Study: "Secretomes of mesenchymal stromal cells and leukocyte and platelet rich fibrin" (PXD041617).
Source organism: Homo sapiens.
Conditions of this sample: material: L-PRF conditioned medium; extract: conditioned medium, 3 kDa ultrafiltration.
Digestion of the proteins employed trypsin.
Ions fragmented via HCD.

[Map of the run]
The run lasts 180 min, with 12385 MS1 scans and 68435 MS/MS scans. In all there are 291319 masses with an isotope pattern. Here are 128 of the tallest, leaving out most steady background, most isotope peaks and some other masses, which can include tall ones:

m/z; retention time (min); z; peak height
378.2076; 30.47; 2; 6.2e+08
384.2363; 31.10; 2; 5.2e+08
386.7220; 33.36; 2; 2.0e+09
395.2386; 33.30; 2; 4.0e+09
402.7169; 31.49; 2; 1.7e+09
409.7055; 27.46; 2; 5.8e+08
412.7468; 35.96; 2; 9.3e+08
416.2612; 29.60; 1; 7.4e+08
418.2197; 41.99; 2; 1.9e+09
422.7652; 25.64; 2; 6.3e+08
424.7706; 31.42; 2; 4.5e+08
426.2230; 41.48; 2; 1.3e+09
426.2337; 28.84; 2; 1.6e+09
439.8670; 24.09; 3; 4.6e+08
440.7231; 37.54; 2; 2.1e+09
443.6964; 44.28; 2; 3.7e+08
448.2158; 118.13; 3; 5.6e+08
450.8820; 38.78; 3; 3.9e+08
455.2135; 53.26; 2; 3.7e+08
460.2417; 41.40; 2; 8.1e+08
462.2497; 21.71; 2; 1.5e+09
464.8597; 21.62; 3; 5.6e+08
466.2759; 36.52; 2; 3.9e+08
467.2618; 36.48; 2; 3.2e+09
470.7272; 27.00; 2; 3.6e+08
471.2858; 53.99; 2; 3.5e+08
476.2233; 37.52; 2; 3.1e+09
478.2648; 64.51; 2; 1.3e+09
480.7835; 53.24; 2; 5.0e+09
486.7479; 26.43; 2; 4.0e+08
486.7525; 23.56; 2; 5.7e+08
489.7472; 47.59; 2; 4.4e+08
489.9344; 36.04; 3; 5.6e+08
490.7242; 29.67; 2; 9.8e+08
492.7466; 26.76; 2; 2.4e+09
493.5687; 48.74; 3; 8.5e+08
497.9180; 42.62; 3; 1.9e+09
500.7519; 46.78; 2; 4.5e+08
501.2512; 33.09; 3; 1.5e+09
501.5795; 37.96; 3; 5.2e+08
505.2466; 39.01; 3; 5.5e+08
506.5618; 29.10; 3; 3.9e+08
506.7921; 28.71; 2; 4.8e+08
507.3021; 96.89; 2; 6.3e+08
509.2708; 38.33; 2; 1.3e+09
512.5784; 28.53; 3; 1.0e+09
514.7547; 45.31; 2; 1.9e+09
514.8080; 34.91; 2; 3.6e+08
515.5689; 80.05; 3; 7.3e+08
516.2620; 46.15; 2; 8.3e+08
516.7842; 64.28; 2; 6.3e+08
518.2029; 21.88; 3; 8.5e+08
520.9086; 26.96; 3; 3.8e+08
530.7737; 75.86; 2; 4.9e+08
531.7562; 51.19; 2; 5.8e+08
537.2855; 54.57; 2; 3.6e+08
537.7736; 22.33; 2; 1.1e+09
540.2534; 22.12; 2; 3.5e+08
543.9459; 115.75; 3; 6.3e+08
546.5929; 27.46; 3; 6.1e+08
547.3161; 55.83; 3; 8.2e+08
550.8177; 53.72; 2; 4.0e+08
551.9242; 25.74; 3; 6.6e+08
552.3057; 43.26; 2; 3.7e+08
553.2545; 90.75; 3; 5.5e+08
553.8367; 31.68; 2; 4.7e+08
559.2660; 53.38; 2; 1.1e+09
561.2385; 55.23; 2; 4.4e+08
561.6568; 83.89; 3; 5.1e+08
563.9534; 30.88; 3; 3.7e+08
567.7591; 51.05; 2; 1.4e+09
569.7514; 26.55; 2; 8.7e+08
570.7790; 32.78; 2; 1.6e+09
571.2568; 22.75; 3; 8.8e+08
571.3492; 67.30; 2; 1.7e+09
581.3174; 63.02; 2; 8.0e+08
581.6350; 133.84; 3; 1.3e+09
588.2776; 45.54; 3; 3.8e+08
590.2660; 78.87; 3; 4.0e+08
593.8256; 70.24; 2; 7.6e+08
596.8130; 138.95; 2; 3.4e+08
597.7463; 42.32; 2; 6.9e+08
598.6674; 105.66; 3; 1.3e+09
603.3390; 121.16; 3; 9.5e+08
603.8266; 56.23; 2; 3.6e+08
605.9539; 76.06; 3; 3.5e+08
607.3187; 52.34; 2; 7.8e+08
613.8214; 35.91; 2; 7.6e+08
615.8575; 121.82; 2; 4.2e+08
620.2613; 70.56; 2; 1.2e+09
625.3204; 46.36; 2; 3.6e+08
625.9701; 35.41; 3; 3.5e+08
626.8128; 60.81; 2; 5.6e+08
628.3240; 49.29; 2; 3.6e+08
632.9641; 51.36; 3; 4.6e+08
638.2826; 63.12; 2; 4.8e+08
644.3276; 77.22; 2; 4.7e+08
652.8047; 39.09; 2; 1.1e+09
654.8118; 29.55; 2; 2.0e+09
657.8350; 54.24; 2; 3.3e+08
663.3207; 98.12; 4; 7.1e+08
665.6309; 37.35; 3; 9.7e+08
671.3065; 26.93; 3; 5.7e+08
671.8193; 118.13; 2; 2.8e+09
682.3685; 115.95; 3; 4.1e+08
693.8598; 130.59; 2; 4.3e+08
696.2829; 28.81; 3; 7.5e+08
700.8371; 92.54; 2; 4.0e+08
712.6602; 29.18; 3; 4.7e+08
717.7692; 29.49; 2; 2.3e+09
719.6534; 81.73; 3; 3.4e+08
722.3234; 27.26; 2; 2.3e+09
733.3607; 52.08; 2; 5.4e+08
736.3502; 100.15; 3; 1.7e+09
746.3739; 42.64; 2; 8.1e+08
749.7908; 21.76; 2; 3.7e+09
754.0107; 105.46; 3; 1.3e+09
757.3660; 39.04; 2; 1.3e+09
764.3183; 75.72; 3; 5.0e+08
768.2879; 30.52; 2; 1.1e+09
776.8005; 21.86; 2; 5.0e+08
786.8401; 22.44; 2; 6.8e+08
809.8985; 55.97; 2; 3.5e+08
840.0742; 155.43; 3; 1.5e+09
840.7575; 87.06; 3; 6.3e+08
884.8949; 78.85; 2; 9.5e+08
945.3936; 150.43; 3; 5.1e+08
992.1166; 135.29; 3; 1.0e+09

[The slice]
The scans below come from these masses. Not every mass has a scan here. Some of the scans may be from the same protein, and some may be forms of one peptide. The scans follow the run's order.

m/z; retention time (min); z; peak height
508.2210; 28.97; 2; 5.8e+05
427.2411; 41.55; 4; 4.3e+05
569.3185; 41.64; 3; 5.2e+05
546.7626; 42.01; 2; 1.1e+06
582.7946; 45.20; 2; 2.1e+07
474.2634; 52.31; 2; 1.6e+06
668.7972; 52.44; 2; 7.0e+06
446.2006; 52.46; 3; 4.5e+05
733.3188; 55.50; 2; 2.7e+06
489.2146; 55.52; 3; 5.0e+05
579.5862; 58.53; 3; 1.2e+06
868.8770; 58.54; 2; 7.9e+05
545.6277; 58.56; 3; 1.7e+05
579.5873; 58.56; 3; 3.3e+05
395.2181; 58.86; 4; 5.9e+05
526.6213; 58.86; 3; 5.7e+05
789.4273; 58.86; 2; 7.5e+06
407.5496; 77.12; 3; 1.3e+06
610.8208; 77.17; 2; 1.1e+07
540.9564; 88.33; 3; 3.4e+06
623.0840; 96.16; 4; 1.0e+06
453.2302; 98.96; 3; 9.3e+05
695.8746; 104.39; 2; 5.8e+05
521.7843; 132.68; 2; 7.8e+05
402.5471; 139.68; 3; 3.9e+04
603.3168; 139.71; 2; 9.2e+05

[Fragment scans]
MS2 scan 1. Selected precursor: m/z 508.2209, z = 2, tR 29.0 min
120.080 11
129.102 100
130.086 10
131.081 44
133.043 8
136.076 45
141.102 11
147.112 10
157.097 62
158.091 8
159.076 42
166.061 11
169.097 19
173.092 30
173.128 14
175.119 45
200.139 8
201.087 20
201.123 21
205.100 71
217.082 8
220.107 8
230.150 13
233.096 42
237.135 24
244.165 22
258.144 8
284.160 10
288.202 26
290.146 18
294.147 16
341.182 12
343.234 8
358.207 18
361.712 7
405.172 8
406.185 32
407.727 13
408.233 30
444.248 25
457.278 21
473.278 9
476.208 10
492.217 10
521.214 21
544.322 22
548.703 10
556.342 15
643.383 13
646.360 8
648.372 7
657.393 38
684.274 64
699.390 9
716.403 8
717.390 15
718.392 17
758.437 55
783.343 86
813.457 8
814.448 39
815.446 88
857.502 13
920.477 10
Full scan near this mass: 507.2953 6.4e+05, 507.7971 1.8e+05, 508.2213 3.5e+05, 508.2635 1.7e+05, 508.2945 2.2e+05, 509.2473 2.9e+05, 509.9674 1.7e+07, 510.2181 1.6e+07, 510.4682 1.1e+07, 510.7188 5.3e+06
Fragment annotation: 175.119 -> y1, 406.185 -> y3, 521.214 -> y4, 684.274 -> y5, 783.343 -> y6, 233.096 -> b2, 158.091 -> y1-17, 205.100 -> a2, 133.043 -> immonium C(cam), 136.076 -> immonium Y
Leading candidate: TMVYDAC[+57.0215]R
Confidence: 99%
Protein: Talin-1 (TLN1, Q9Y490)

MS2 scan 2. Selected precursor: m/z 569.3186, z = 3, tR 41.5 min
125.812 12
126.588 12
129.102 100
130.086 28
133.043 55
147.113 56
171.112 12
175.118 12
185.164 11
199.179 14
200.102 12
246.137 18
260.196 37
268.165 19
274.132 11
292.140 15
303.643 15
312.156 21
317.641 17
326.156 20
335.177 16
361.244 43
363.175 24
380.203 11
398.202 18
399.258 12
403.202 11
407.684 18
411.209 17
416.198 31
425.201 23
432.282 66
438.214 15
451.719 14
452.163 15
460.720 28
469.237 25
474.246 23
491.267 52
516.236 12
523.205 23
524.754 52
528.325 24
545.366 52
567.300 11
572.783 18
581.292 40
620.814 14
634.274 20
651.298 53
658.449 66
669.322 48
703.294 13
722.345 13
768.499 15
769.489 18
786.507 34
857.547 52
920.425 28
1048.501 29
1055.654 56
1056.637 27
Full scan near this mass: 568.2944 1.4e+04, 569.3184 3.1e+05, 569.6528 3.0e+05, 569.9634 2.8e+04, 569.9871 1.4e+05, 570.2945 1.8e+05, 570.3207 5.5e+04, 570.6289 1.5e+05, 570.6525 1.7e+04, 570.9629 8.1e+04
Fragment annotation: 147.113 -> y1, 260.196 -> y2, 361.244 -> y3, 432.282 -> y4, 545.366 -> y5, 658.449 -> y6, 786.507 -> y7, 857.547 -> y8, 1055.654 -> y10, 528.325 -> y10^2, 491.267 -> b5, 246.137 -> b5^2, 651.298 -> b6, 326.156 -> b6^2, 425.201 -> b8^2, 920.425 -> b9, 460.720 -> b9^2, 1048.501 -> b10, 524.754 -> b10^2, 581.292 -> b11^2, 129.102 -> y1-18, 130.086 -> y1-17, 768.499 -> y7-18, 769.489 -> y7-17, 474.246 -> b5-17, 634.274 -> b6-17, 317.641 -> b6-17^2, 416.198 -> b8-18^2, 451.719 -> b9-18^2, 516.236 -> b10-17^2, 572.783 -> b11-17^2, 200.102 -> internal AQ, 292.140 -> internal GPH, 363.175 -> internal AGPH, 398.202 -> internal PTAQ, 399.258 -> internal LIAT, 133.043 -> immonium C(cam)
Leading candidate: KAGPHC[+57.0215]PTAQLIATLK
Confidence: 99%
Protein: Platelet factor 4 (PF4, P02776) (or a close relative)

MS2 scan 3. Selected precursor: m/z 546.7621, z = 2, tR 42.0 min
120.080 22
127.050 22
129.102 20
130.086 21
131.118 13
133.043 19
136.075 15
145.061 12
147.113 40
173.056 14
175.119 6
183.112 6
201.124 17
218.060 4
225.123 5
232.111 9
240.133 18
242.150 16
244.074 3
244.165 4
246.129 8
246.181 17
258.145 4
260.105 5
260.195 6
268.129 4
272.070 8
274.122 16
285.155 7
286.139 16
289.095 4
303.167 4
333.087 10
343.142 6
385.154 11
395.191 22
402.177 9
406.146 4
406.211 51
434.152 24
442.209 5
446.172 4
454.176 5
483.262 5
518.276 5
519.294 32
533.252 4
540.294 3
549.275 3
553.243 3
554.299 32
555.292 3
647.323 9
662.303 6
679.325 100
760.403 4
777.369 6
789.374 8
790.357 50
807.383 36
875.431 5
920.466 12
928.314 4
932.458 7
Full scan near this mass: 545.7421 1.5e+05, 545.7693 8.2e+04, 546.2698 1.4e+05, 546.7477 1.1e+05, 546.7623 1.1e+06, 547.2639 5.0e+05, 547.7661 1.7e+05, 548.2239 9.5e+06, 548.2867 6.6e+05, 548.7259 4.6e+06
Fragment annotation: 147.113 -> y1, 246.181 -> y2, 406.211 -> y3, 519.294 -> y4, 679.325 -> y5, 807.383 -> y6, 920.466 -> y7, 173.056 -> b2, 286.139 -> b3, 129.102 -> y1-18, 130.086 -> y1-17, 662.303 -> y5-17, 790.357 -> y6-17, 268.129 -> b3-18, 145.061 -> a2, 258.145 -> a3, 232.111 -> internal C[+57.0215]V-28, 242.150 -> internal LQ, 246.129 -> internal C[+57.0215]L-28, 260.105 -> internal C[+57.0215]V, 274.122 -> internal C[+57.0215]L, 289.095 -> internal QC[+57.0215], 402.177 -> internal LQC[+57.0215], 434.152 -> internal C[+57.0215]LC[+57.0215], 133.043 -> immonium C(cam)
Leading candidate: GDLQC[+57.0215]LC[+57.0215]VK
Confidence: 99%
Protein: Platelet factor 4 (PF4, P02776) (or a close relative)

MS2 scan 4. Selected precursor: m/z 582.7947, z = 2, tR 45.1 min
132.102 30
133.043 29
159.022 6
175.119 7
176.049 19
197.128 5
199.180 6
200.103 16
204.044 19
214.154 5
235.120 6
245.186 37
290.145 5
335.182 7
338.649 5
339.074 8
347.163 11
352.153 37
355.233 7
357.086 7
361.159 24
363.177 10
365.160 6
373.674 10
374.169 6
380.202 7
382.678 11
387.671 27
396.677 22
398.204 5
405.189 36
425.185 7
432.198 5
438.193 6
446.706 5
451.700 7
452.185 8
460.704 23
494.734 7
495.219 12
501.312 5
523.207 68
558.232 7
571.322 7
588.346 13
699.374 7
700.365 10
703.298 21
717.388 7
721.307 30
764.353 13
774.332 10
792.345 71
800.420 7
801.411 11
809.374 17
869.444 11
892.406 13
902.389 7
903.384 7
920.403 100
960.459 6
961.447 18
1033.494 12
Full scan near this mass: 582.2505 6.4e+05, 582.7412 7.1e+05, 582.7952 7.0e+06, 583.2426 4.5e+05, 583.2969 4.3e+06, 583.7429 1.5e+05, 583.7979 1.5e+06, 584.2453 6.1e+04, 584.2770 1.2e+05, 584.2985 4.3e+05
Fragment annotation: 132.102 -> y1, 245.186 -> y2, 363.177 -> b4, 523.207 -> b5, 721.307 -> b7, 361.159 -> b7^2, 792.345 -> b8, 396.677 -> b8^2, 920.403 -> b9, 460.704 -> b9^2, 1033.494 -> b10, 355.233 -> y3-18, 703.298 -> b7-18, 352.153 -> b7-18^2, 774.332 -> b8-18, 387.671 -> b8-18^2, 902.389 -> b9-18, 903.384 -> b9-17, 451.700 -> b9-18^2, 335.182 -> a4, 764.353 -> a8, 892.406 -> a9, 200.103 -> internal AQ, 235.120 -> internal PH, 398.204 -> internal PTAQ, 133.043 -> immonium C(cam)
Leading candidate: AGPHC[+57.0215]PTAQLI
Confidence: 99%
Protein: Platelet factor 4 (PF4, P02776) (or a close relative)

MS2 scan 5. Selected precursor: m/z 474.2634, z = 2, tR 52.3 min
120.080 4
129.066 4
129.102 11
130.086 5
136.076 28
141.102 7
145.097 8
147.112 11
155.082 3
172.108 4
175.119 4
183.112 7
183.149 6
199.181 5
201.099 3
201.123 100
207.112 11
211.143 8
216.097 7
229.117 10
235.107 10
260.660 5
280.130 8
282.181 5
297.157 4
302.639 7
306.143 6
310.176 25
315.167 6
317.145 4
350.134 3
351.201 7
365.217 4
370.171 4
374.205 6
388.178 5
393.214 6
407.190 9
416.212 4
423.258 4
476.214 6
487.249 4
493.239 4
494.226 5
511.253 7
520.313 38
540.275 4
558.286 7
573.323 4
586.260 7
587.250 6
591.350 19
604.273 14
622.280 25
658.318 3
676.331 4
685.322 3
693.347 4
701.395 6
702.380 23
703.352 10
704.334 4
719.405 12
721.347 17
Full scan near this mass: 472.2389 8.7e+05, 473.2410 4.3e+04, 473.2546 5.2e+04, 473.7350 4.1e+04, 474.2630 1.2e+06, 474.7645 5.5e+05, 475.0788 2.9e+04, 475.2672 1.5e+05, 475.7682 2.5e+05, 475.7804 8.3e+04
Fragment annotation: 147.112 -> y1, 310.176 -> y2, 423.258 -> y3, 520.313 -> y4, 260.660 -> y4^2, 591.350 -> y5, 719.405 -> y6, 229.117 -> b2, 129.102 -> y1-18, 130.086 -> y1-17, 702.380 -> y6-17, 201.123 -> a2, 183.149 -> internal PL-28, 211.143 -> internal PL, 282.181 -> internal APL, 297.157 -> internal QAP, 374.205 -> internal PLY, 136.076 -> immonium Y
Leading candidate: DLQAPLYK
Confidence: 99%
Protein: Platelet factor 4 (PF4, P02776)

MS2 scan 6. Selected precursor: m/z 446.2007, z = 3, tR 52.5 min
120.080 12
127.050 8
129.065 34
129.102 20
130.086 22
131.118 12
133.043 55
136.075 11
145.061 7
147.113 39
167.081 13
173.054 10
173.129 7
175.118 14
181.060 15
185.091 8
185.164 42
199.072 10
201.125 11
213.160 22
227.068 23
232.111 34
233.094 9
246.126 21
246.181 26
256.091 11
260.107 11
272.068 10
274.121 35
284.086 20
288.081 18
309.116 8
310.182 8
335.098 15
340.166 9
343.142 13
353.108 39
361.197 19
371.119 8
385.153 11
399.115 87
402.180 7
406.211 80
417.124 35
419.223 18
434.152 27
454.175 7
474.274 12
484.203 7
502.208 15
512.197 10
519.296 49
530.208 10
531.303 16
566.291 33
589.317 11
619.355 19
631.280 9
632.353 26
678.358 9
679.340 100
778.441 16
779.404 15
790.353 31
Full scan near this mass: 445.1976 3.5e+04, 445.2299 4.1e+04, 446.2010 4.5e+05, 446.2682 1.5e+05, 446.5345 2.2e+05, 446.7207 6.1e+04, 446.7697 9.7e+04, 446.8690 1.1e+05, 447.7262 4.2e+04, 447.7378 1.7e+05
Relative to scan 3, this peptide measures about 244.07 Da heavier. Recurring here: scan 3's y1, y2, y3 and y4. Shifted by that mass: scan 3's b2 to 417.124 (b4 here), b3 to 530.208 (b5 here).
Fragment annotation: 147.113 -> y1, 246.181 -> y2, 406.211 -> y3, 519.296 -> y4, 340.166 -> y5^2, 417.124 -> b4, 530.208 -> b5, 129.102 -> y1-18, 130.086 -> y1-17, 790.353 -> y6-17, 227.068 -> b2-18, 284.086 -> b3-18, 399.115 -> b4-18, 512.197 -> b5-18, 288.081 -> internal DGD, 402.180 -> internal LQC[+57.0215], 434.152 -> internal C[+57.0215]LC[+57.0215], 133.043 -> immonium C(cam)
Leading candidate: EDGDLQC[+57.0215]LC[+57.0215]VK
Confidence: 99%
Protein: Platelet factor 4 (PF4, P02776) (or a close relative)

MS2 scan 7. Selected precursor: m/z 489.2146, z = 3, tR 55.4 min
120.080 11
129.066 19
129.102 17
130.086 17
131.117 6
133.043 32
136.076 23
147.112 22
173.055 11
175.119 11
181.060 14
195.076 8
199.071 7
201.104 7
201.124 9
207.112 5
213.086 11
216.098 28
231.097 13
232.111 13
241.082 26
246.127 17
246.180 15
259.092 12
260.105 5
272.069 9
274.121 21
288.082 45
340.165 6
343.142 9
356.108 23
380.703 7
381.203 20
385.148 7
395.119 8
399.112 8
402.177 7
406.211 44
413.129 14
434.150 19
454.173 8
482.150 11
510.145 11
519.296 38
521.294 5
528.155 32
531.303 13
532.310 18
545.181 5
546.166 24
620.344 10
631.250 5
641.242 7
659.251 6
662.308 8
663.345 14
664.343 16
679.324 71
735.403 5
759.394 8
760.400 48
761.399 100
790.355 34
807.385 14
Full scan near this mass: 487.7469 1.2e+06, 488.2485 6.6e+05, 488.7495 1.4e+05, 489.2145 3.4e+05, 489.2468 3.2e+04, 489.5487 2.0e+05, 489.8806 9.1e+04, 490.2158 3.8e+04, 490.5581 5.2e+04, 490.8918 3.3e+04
Relative to scan 6, this peptide measures about 129.04 Da heavier. Recurring here: scan 6's y1, y2, y3, y4 and y5^2. Moved by the same mass: scan 6's b4 to 546.166 (b5 here), b5 to 659.251 (b6 here).
Fragment annotation: 147.112 -> y1, 246.180 -> y2, 406.211 -> y3, 519.296 -> y4, 679.324 -> y5, 340.165 -> y5^2, 807.385 -> y6, 259.092 -> b2, 546.166 -> b5, 659.251 -> b6, 129.102 -> y1-18, 130.086 -> y1-17, 790.355 -> y6-17, 241.082 -> b2-18, 356.108 -> b3-18, 413.129 -> b4-18, 528.155 -> b5-18, 641.242 -> b6-18, 231.097 -> a2, 288.082 -> internal DGD, 402.177 -> internal LQC[+57.0215], 434.150 -> internal C[+57.0215]LC[+57.0215], 133.043 -> immonium C(cam)
Leading candidate: EEDGDLQC[+57.0215]LC[+57.0215]VK
Confidence: 99%
Protein: Platelet factor 4 (PF4, P02776) (or a close relative)

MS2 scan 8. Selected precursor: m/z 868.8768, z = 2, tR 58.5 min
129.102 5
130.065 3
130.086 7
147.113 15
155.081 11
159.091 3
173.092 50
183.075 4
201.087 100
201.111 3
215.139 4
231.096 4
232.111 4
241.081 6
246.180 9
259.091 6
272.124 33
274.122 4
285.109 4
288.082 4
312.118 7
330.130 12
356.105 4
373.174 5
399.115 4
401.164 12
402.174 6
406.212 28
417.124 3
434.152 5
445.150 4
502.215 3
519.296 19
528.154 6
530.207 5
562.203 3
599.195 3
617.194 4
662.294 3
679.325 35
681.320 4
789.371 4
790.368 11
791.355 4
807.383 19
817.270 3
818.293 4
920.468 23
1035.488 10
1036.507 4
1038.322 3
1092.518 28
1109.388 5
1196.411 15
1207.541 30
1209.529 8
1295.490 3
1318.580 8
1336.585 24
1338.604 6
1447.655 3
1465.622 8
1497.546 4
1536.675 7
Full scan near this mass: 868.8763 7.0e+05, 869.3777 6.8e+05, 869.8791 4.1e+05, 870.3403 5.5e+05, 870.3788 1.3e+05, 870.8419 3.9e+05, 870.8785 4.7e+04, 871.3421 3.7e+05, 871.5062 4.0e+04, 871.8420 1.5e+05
Relative to scan 7, the neutral mass is about 271.12 Da heavier. The peaks in common include that scan's y1, y2, y3, y4, y5 and y6. Shifted by that mass: that scan's b2 to 530.207 (b5 here).
Fragment annotation: 147.113 -> y1, 246.180 -> y2, 406.212 -> y3, 519.296 -> y4, 679.325 -> y5, 807.383 -> y6, 920.468 -> y7, 1035.488 -> y8, 1092.518 -> y9, 1207.541 -> y10, 1336.585 -> y11, 1465.622 -> y12, 1536.675 -> y13, 201.087 -> b2, 272.124 -> b3, 401.164 -> b4, 530.207 -> b5, 129.102 -> y1-18, 130.086 -> y1-17, 662.294 -> y5-17, 790.368 -> y6-17, 1318.580 -> y11-18, 183.075 -> b2-18, 173.092 -> a2, 373.174 -> a4, 502.215 -> a5, 231.096 -> internal EE-28, 241.081 -> internal EE-18, 259.091 -> internal EE, 274.122 -> internal C[+57.0215]L, 288.082 -> internal DGD, 312.118 -> internal EAE-18, 330.130 -> internal EAE, 417.124 -> internal EDGD, 434.152 -> internal C[+57.0215]LC[+57.0215]
Leading candidate: AEAEEDGDLQC[+57.0215]LC[+57.0215]VK
Confidence: 99%
Protein: Platelet factor 4 (PF4, P02776) (or a close relative)

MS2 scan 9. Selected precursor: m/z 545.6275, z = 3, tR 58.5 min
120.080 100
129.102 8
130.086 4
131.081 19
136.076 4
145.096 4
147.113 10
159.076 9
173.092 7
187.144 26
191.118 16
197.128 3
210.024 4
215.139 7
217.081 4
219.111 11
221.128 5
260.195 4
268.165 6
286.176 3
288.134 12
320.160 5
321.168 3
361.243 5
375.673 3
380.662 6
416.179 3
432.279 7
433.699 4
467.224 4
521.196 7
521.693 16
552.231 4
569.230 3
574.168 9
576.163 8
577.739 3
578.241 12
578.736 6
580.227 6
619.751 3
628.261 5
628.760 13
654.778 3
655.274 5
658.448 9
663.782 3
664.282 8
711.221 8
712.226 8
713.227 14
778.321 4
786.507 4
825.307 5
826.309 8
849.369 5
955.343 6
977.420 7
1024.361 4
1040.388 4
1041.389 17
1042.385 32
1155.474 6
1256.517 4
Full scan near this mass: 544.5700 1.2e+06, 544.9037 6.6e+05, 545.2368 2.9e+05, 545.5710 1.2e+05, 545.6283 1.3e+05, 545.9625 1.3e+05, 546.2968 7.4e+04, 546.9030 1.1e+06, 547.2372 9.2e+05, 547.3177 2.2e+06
Fragment annotation: 147.113 -> y1, 260.195 -> y2, 361.243 -> y3, 432.279 -> y4, 658.448 -> y6, 786.507 -> y7, 580.227 -> b5, 778.321 -> b7, 849.369 -> b8, 977.420 -> b9, 129.102 -> y1-18, 130.086 -> y1-17, 380.662 -> b7-18^2, 416.179 -> b8-18^2, 552.231 -> a5
Leading candidate: [+57.0215]-AGPHC[+57.0215]PTAQLIATLK
Confidence: 25%
Next best: AGPH[+57.0215]C[+57.0215]PTAQLIATLK, probability 15%; anything else, probability 60%
These differ only in where the modification sits.
Protein: Platelet factor 4 (PF4, P02776) (or a close relative), if the peptide is right

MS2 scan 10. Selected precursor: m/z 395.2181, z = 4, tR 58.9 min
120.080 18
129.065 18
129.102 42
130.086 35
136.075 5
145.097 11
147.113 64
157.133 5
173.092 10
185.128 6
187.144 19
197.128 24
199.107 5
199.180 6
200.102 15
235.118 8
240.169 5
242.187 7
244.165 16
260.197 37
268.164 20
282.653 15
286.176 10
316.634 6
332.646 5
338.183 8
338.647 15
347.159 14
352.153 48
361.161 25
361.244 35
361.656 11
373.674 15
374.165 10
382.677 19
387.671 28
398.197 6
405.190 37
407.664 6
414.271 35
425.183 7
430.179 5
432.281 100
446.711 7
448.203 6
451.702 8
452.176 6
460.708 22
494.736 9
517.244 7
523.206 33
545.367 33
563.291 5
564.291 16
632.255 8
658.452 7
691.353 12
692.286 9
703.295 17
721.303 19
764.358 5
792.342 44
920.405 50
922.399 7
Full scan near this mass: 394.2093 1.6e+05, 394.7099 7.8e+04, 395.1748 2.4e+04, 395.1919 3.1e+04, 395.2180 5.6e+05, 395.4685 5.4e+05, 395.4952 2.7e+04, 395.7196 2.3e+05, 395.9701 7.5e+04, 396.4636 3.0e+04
Against scan 2, the neutral mass is about 128.09 Da lighter. Shared peaks include that scan's y1, y2, y3, y4, y5 and y6. Moved by the same mass, divided by the ion's charge: that scan's b6 to 523.206 (b5 here), b8^2 to 361.161 (b7^2 here), b9 to 792.342 (b8 here), b10 to 920.405 (b9 here), b10^2 to 460.708 (b9^2 here).
Fragment annotation: 147.113 -> y1, 260.197 -> y2, 361.244 -> y3, 432.281 -> y4, 545.367 -> y5, 658.452 -> y6, 129.065 -> b2, 523.206 -> b5, 721.303 -> b7, 361.161 -> b7^2, 792.342 -> b8, 920.405 -> b9, 460.708 -> b9^2, 517.244 -> b10^2, 129.102 -> y1-18, 130.086 -> y1-17, 242.187 -> y2-18, 414.271 -> y4-18, 703.295 -> b7-18, 352.153 -> b7-18^2, 387.671 -> b8-18^2, 451.702 -> b9-18^2, 145.097 -> internal TA-28, 157.133 -> internal IA-28, 173.092 -> internal TA, 185.128 -> internal IA, 199.107 -> internal PT, 200.102 -> internal AQ, 235.118 -> internal PH, 268.164 -> internal IAT-18, 286.176 -> internal IAT
Leading candidate: AGPHC[+57.0215]PTAQLIATLK
Confidence: 99%
Protein: Platelet factor 4 (PF4, P02776) (or a close relative)

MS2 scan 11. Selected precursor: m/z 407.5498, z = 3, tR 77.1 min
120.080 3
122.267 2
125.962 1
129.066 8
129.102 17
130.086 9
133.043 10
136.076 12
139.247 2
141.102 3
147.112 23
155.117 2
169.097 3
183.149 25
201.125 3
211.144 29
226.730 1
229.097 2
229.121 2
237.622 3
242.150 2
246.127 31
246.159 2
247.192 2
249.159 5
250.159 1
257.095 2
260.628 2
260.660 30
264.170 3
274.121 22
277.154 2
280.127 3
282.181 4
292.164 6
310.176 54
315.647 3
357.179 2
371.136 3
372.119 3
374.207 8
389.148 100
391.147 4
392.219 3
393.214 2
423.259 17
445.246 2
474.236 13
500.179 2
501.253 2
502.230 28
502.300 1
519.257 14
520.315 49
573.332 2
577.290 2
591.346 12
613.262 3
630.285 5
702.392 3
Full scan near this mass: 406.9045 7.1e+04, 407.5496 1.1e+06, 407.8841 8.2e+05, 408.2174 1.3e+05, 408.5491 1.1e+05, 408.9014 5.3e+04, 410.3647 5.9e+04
Against scan 5, the neutral mass is about 273.12 Da heavier. Recurring here: that scan's y1, y2, y3, y4, y4^2 and y5. Moved by the same mass: scan 5's b2 to 502.230 (b4 here).
Fragment annotation: 147.112 -> y1, 310.176 -> y2, 423.259 -> y3, 520.315 -> y4, 260.660 -> y4^2, 591.346 -> y5, 274.121 -> b2, 389.148 -> b3, 502.230 -> b4, 630.285 -> b5, 129.102 -> y1-18, 130.086 -> y1-17, 292.164 -> y2-18, 502.300 -> y4-18, 371.136 -> b3-18, 613.262 -> b5-17, 133.043 -> a1, 246.127 -> a2, 474.236 -> a4, 141.102 -> internal AP-28, 169.097 -> internal AP, 183.149 -> internal PL-28, 211.144 -> internal PL, 242.150 -> internal LQ, 249.159 -> internal LY-28, 277.154 -> internal LY, 282.181 -> internal APL, 357.179 -> internal DLQ, 374.207 -> internal PLY, 445.246 -> internal APLY, 136.076 -> immonium Y
Leading candidate: C[+57.0215]LDLQAPLYK
Confidence: 99%
Protein: Platelet factor 4 (PF4, P02776)

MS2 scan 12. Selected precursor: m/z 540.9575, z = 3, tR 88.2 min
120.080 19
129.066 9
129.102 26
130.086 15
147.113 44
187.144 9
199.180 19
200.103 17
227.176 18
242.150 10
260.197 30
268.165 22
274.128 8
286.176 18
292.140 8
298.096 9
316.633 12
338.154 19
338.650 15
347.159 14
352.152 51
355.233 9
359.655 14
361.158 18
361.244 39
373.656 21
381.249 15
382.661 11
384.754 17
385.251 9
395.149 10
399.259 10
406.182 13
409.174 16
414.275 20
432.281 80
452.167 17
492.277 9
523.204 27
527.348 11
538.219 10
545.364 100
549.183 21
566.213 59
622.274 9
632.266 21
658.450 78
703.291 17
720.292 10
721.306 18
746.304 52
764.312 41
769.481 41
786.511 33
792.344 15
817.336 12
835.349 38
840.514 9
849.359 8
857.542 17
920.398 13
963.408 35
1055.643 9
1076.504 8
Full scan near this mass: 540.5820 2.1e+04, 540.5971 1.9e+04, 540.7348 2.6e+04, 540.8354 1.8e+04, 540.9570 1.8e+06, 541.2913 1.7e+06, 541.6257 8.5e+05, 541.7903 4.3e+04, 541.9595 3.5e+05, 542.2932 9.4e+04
Against scan 10, this peptide measures about 43.01 Da heavier. The peaks in common include scan 10's y1, y2, y3, y4, y5 and y6. Moved by the same mass, divided by the ion's charge: scan 10's b5 to 566.213, b7 to 764.312, b7^2 to 382.661, b8 to 835.349, b9 to 963.408.
Fragment annotation: 147.113 -> y1, 260.197 -> y2, 361.244 -> y3, 432.281 -> y4, 545.364 -> y5, 658.450 -> y6, 786.511 -> y7, 857.542 -> y8, 1055.643 -> y10, 406.182 -> b4, 566.213 -> b5, 764.312 -> b7, 382.661 -> b7^2, 835.349 -> b8, 963.408 -> b9, 129.102 -> y1-18, 130.086 -> y1-17, 414.275 -> y4-18, 769.481 -> y7-17, 384.754 -> y7-18^2, 840.514 -> y8-17, 746.304 -> b7-18, 373.656 -> b7-18^2, 817.336 -> b8-18, 409.174 -> b8-18^2, 538.219 -> a5, 199.180 -> internal LI-28, 200.103 -> internal AQ, 227.176 -> internal LI, 242.150 -> internal QL, 268.165 -> internal IAT-18, 286.176 -> internal IAT, 292.140 -> internal GPH, 298.096 -> internal HC[+57.0215], 355.233 -> internal QLI, 395.149 -> internal PHC[+57.0215], 399.259 -> internal LIAT, 452.167 -> internal GPHC[+57.0215]
Leading candidate: [+43.0058]-AGPHC[+57.0215]PTAQLIATLK
Confidence: 65%
Next best: anything else, probability 35%
Protein: Platelet factor 4 (PF4, P02776) (or a close relative), if the peptide is right

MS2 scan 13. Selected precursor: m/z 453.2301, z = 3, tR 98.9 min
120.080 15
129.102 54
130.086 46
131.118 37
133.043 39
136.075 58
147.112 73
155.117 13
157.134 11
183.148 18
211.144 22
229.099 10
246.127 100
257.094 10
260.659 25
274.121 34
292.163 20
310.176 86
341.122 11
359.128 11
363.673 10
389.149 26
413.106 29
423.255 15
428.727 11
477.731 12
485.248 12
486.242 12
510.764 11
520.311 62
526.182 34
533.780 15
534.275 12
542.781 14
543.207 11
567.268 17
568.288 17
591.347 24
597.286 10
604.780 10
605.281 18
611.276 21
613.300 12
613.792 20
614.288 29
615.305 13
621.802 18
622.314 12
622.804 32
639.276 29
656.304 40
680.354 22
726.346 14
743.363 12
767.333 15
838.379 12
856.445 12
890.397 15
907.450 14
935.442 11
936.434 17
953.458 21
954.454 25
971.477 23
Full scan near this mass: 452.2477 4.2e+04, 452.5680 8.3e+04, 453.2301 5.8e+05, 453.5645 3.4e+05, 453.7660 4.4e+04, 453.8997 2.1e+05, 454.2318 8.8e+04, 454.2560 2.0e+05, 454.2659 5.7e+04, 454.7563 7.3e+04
Fragment annotation: no ion series assigned
Leading candidate: no confident match

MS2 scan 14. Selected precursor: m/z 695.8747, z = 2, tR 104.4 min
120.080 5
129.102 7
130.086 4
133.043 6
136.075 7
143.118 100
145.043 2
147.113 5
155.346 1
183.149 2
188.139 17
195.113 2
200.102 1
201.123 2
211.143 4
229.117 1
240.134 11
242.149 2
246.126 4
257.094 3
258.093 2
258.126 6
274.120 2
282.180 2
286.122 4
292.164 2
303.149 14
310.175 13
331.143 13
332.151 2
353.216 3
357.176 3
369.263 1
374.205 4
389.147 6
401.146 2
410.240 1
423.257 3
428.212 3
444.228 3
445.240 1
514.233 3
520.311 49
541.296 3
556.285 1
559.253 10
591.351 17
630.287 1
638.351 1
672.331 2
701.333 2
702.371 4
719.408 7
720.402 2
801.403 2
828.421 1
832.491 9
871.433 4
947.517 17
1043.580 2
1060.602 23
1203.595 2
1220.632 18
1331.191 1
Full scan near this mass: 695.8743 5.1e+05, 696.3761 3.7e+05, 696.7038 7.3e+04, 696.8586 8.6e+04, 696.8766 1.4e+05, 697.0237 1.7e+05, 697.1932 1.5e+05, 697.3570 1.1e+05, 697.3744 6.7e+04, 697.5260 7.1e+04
Against scan 11, the neutral mass is about 170.11 Da heavier. The peaks in common include scan 11's y1, y2, y3, y4 and y5. Shifted by that mass: scan 11's b2 to 444.228 (b3 here), b3 to 559.253 (b4 here), b4 to 672.331 (b5 here).
Fragment annotation: 147.113 -> y1, 310.175 -> y2, 423.257 -> y3, 520.311 -> y4, 591.351 -> y5, 719.408 -> y6, 832.491 -> y7, 947.517 -> y8, 1060.602 -> y9, 1220.632 -> y10, 331.143 -> b2, 444.228 -> b3, 559.253 -> b4, 672.331 -> b5, 871.433 -> b7, 129.102 -> y1-18, 130.086 -> y1-17, 292.164 -> y2-18, 1043.580 -> y9-17, 1203.595 -> y10-17, 143.118 -> a1, 303.149 -> a2, 183.149 -> internal PL-28, 200.102 -> internal QA, 201.123 -> internal LD-28, 211.143 -> internal PL, 229.117 -> internal LD, 242.149 -> internal LQ, 246.126 -> internal C[+57.0215]L-28, 274.120 -> internal C[+57.0215]L, 282.180 -> internal APL, 357.176 -> internal DLQ, 374.205 -> internal PLY, 389.147 -> internal C[+57.0215]LD, 410.240 -> internal LQAP, 428.212 -> internal DLQA, 133.043 -> immonium C(cam), 136.075 -> immonium Y
Leading candidate: [+57.0215]-IC[+57.0215]LDLQAPLYK
Confidence: 85%
Next best: anything else, probability 15%
Protein: Platelet factor 4 (PF4, P02776)

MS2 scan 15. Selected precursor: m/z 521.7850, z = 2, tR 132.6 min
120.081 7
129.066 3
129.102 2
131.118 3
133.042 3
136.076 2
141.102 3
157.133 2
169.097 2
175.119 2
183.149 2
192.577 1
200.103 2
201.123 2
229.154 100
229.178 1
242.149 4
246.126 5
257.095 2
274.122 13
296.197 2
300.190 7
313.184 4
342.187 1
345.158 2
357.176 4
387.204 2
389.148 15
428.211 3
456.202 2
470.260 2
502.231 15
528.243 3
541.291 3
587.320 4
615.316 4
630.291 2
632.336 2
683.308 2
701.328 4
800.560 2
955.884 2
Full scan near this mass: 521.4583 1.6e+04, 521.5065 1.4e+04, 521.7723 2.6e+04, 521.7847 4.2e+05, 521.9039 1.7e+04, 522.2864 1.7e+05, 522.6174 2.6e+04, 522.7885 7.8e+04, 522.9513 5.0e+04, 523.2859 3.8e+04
Fragment annotation: 229.154 -> y2, 300.190 -> y3, 274.122 -> b2, 387.204 -> b3, 502.231 -> b4, 615.316 -> b5, 246.126 -> a2, 587.320 -> a5, 141.102 -> internal AP-28, 169.097 -> internal AP, 200.103 -> internal QA, 242.149 -> internal LQ, 313.184 -> internal LQA, 357.176 -> internal DLQ, 389.148 -> internal C[+57.0215]LD, 428.211 -> internal DLQA, 470.260 -> internal LDLQ, 133.042 -> immonium C(cam)
Leading candidate: IC[+57.0215]LDLQAPL
Confidence: 99%
Protein: Platelet factor 4 (PF4, P02776)

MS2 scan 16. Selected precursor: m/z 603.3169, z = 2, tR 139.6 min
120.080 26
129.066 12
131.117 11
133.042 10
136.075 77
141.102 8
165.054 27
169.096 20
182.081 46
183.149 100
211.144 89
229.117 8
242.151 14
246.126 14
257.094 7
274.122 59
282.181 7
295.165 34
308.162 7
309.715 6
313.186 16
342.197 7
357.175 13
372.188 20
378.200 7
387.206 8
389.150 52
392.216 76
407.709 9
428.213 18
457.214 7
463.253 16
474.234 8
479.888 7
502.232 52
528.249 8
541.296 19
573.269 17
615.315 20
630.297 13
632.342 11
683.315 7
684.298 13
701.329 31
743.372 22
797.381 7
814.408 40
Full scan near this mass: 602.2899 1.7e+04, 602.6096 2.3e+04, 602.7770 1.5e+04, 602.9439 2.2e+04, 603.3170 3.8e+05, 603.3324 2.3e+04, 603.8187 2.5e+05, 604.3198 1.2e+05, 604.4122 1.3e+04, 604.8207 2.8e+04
Against scan 15, this peptide measures about 163.06 Da heavier. Shared peaks include that scan's b2, b3, b4 and b5. Shifted by that mass: scan 15's y2 to 392.216 (y3 here), y3 to 463.253 (y4 here).
Fragment annotation: 182.081 -> y1, 295.165 -> y2, 392.216 -> y3, 463.253 -> y4, 274.122 -> b2, 387.206 -> b3, 502.232 -> b4, 615.315 -> b5, 743.372 -> b6, 814.408 -> b7, 797.381 -> b7-17, 246.126 -> a2, 474.234 -> a4, 141.102 -> internal AP-28, 169.096 -> internal AP, 183.149 -> internal PL-28, 211.144 -> internal PL, 229.117 -> internal LD, 242.151 -> internal LQ, 282.181 -> internal APL, 313.186 -> internal LQA, 357.175 -> internal DLQ, 389.150 -> internal C[+57.0215]LD, 428.213 -> internal DLQA, 133.042 -> immonium C(cam), 136.075 -> immonium Y
Leading candidate: IC[+57.0215]LDLQAPLY
Confidence: 99%
Protein: Platelet factor 4 (PF4, P02776)

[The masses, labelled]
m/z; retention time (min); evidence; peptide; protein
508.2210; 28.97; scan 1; TMVYDAC[+57.0215]R; TLN1
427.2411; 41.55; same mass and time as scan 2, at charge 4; KAGPHC[+57.0215]PTAQLIATLK; PF4 (or a close relative)
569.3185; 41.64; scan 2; KAGPHC[+57.0215]PTAQLIATLK; PF4 (or a close relative)
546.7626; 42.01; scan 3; GDLQC[+57.0215]LC[+57.0215]VK; PF4 (or a close relative)
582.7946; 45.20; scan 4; AGPHC[+57.0215]PTAQLI; PF4 (or a close relative)
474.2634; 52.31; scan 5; DLQAPLYK; PF4
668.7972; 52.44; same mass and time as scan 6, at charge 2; EDGDLQC[+57.0215]LC[+57.0215]VK; PF4 (or a close relative)
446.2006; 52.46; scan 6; EDGDLQC[+57.0215]LC[+57.0215]VK; PF4 (or a close relative)
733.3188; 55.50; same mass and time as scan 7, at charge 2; EEDGDLQC[+57.0215]LC[+57.0215]VK; PF4 (or a close relative)
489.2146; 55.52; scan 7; EEDGDLQC[+57.0215]LC[+57.0215]VK; PF4 (or a close relative)
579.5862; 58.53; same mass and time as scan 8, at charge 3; AEAEEDGDLQC[+57.0215]LC[+57.0215]VK; PF4 (or a close relative)
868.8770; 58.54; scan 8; AEAEEDGDLQC[+57.0215]LC[+57.0215]VK; PF4 (or a close relative)
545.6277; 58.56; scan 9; [+57.0215]-AGPHC[+57.0215]PTAQLIATLK (only a guess); PF4 (or a close relative), if the peptide is right
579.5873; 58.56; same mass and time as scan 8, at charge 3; AEAEEDGDLQC[+57.0215]LC[+57.0215]VK; PF4 (or a close relative)
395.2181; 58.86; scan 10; AGPHC[+57.0215]PTAQLIATLK; PF4 (or a close relative)
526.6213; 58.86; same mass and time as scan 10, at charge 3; AGPHC[+57.0215]PTAQLIATLK; PF4 (or a close relative)
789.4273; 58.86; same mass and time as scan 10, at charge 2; AGPHC[+57.0215]PTAQLIATLK; PF4 (or a close relative)
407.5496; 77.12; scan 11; C[+57.0215]LDLQAPLYK; PF4
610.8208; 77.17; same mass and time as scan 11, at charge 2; C[+57.0215]LDLQAPLYK; PF4
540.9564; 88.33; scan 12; [+43.0058]-AGPHC[+57.0215]PTAQLIATLK (uncertain); PF4 (or a close relative), if the peptide is right
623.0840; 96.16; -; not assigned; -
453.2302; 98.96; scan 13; not assigned; -
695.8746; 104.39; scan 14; [+57.0215]-IC[+57.0215]LDLQAPLYK; PF4
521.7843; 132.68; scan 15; IC[+57.0215]LDLQAPL; PF4
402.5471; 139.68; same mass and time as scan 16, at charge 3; IC[+57.0215]LDLQAPLY; PF4
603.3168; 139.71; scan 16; IC[+57.0215]LDLQAPLY; PF4

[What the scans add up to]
- Scans 2, 3, 4, 5, 6, 7, 8, 10, 11, 14, 15 and 16: 12 peptides of Platelet factor 4 (PF4, P02776). These scans cover residues 31-45, 62-77 and 82-92 of its 101 residues. 7 of the peptides could also come from a close relative. Scans 9 and 12 may belong here too.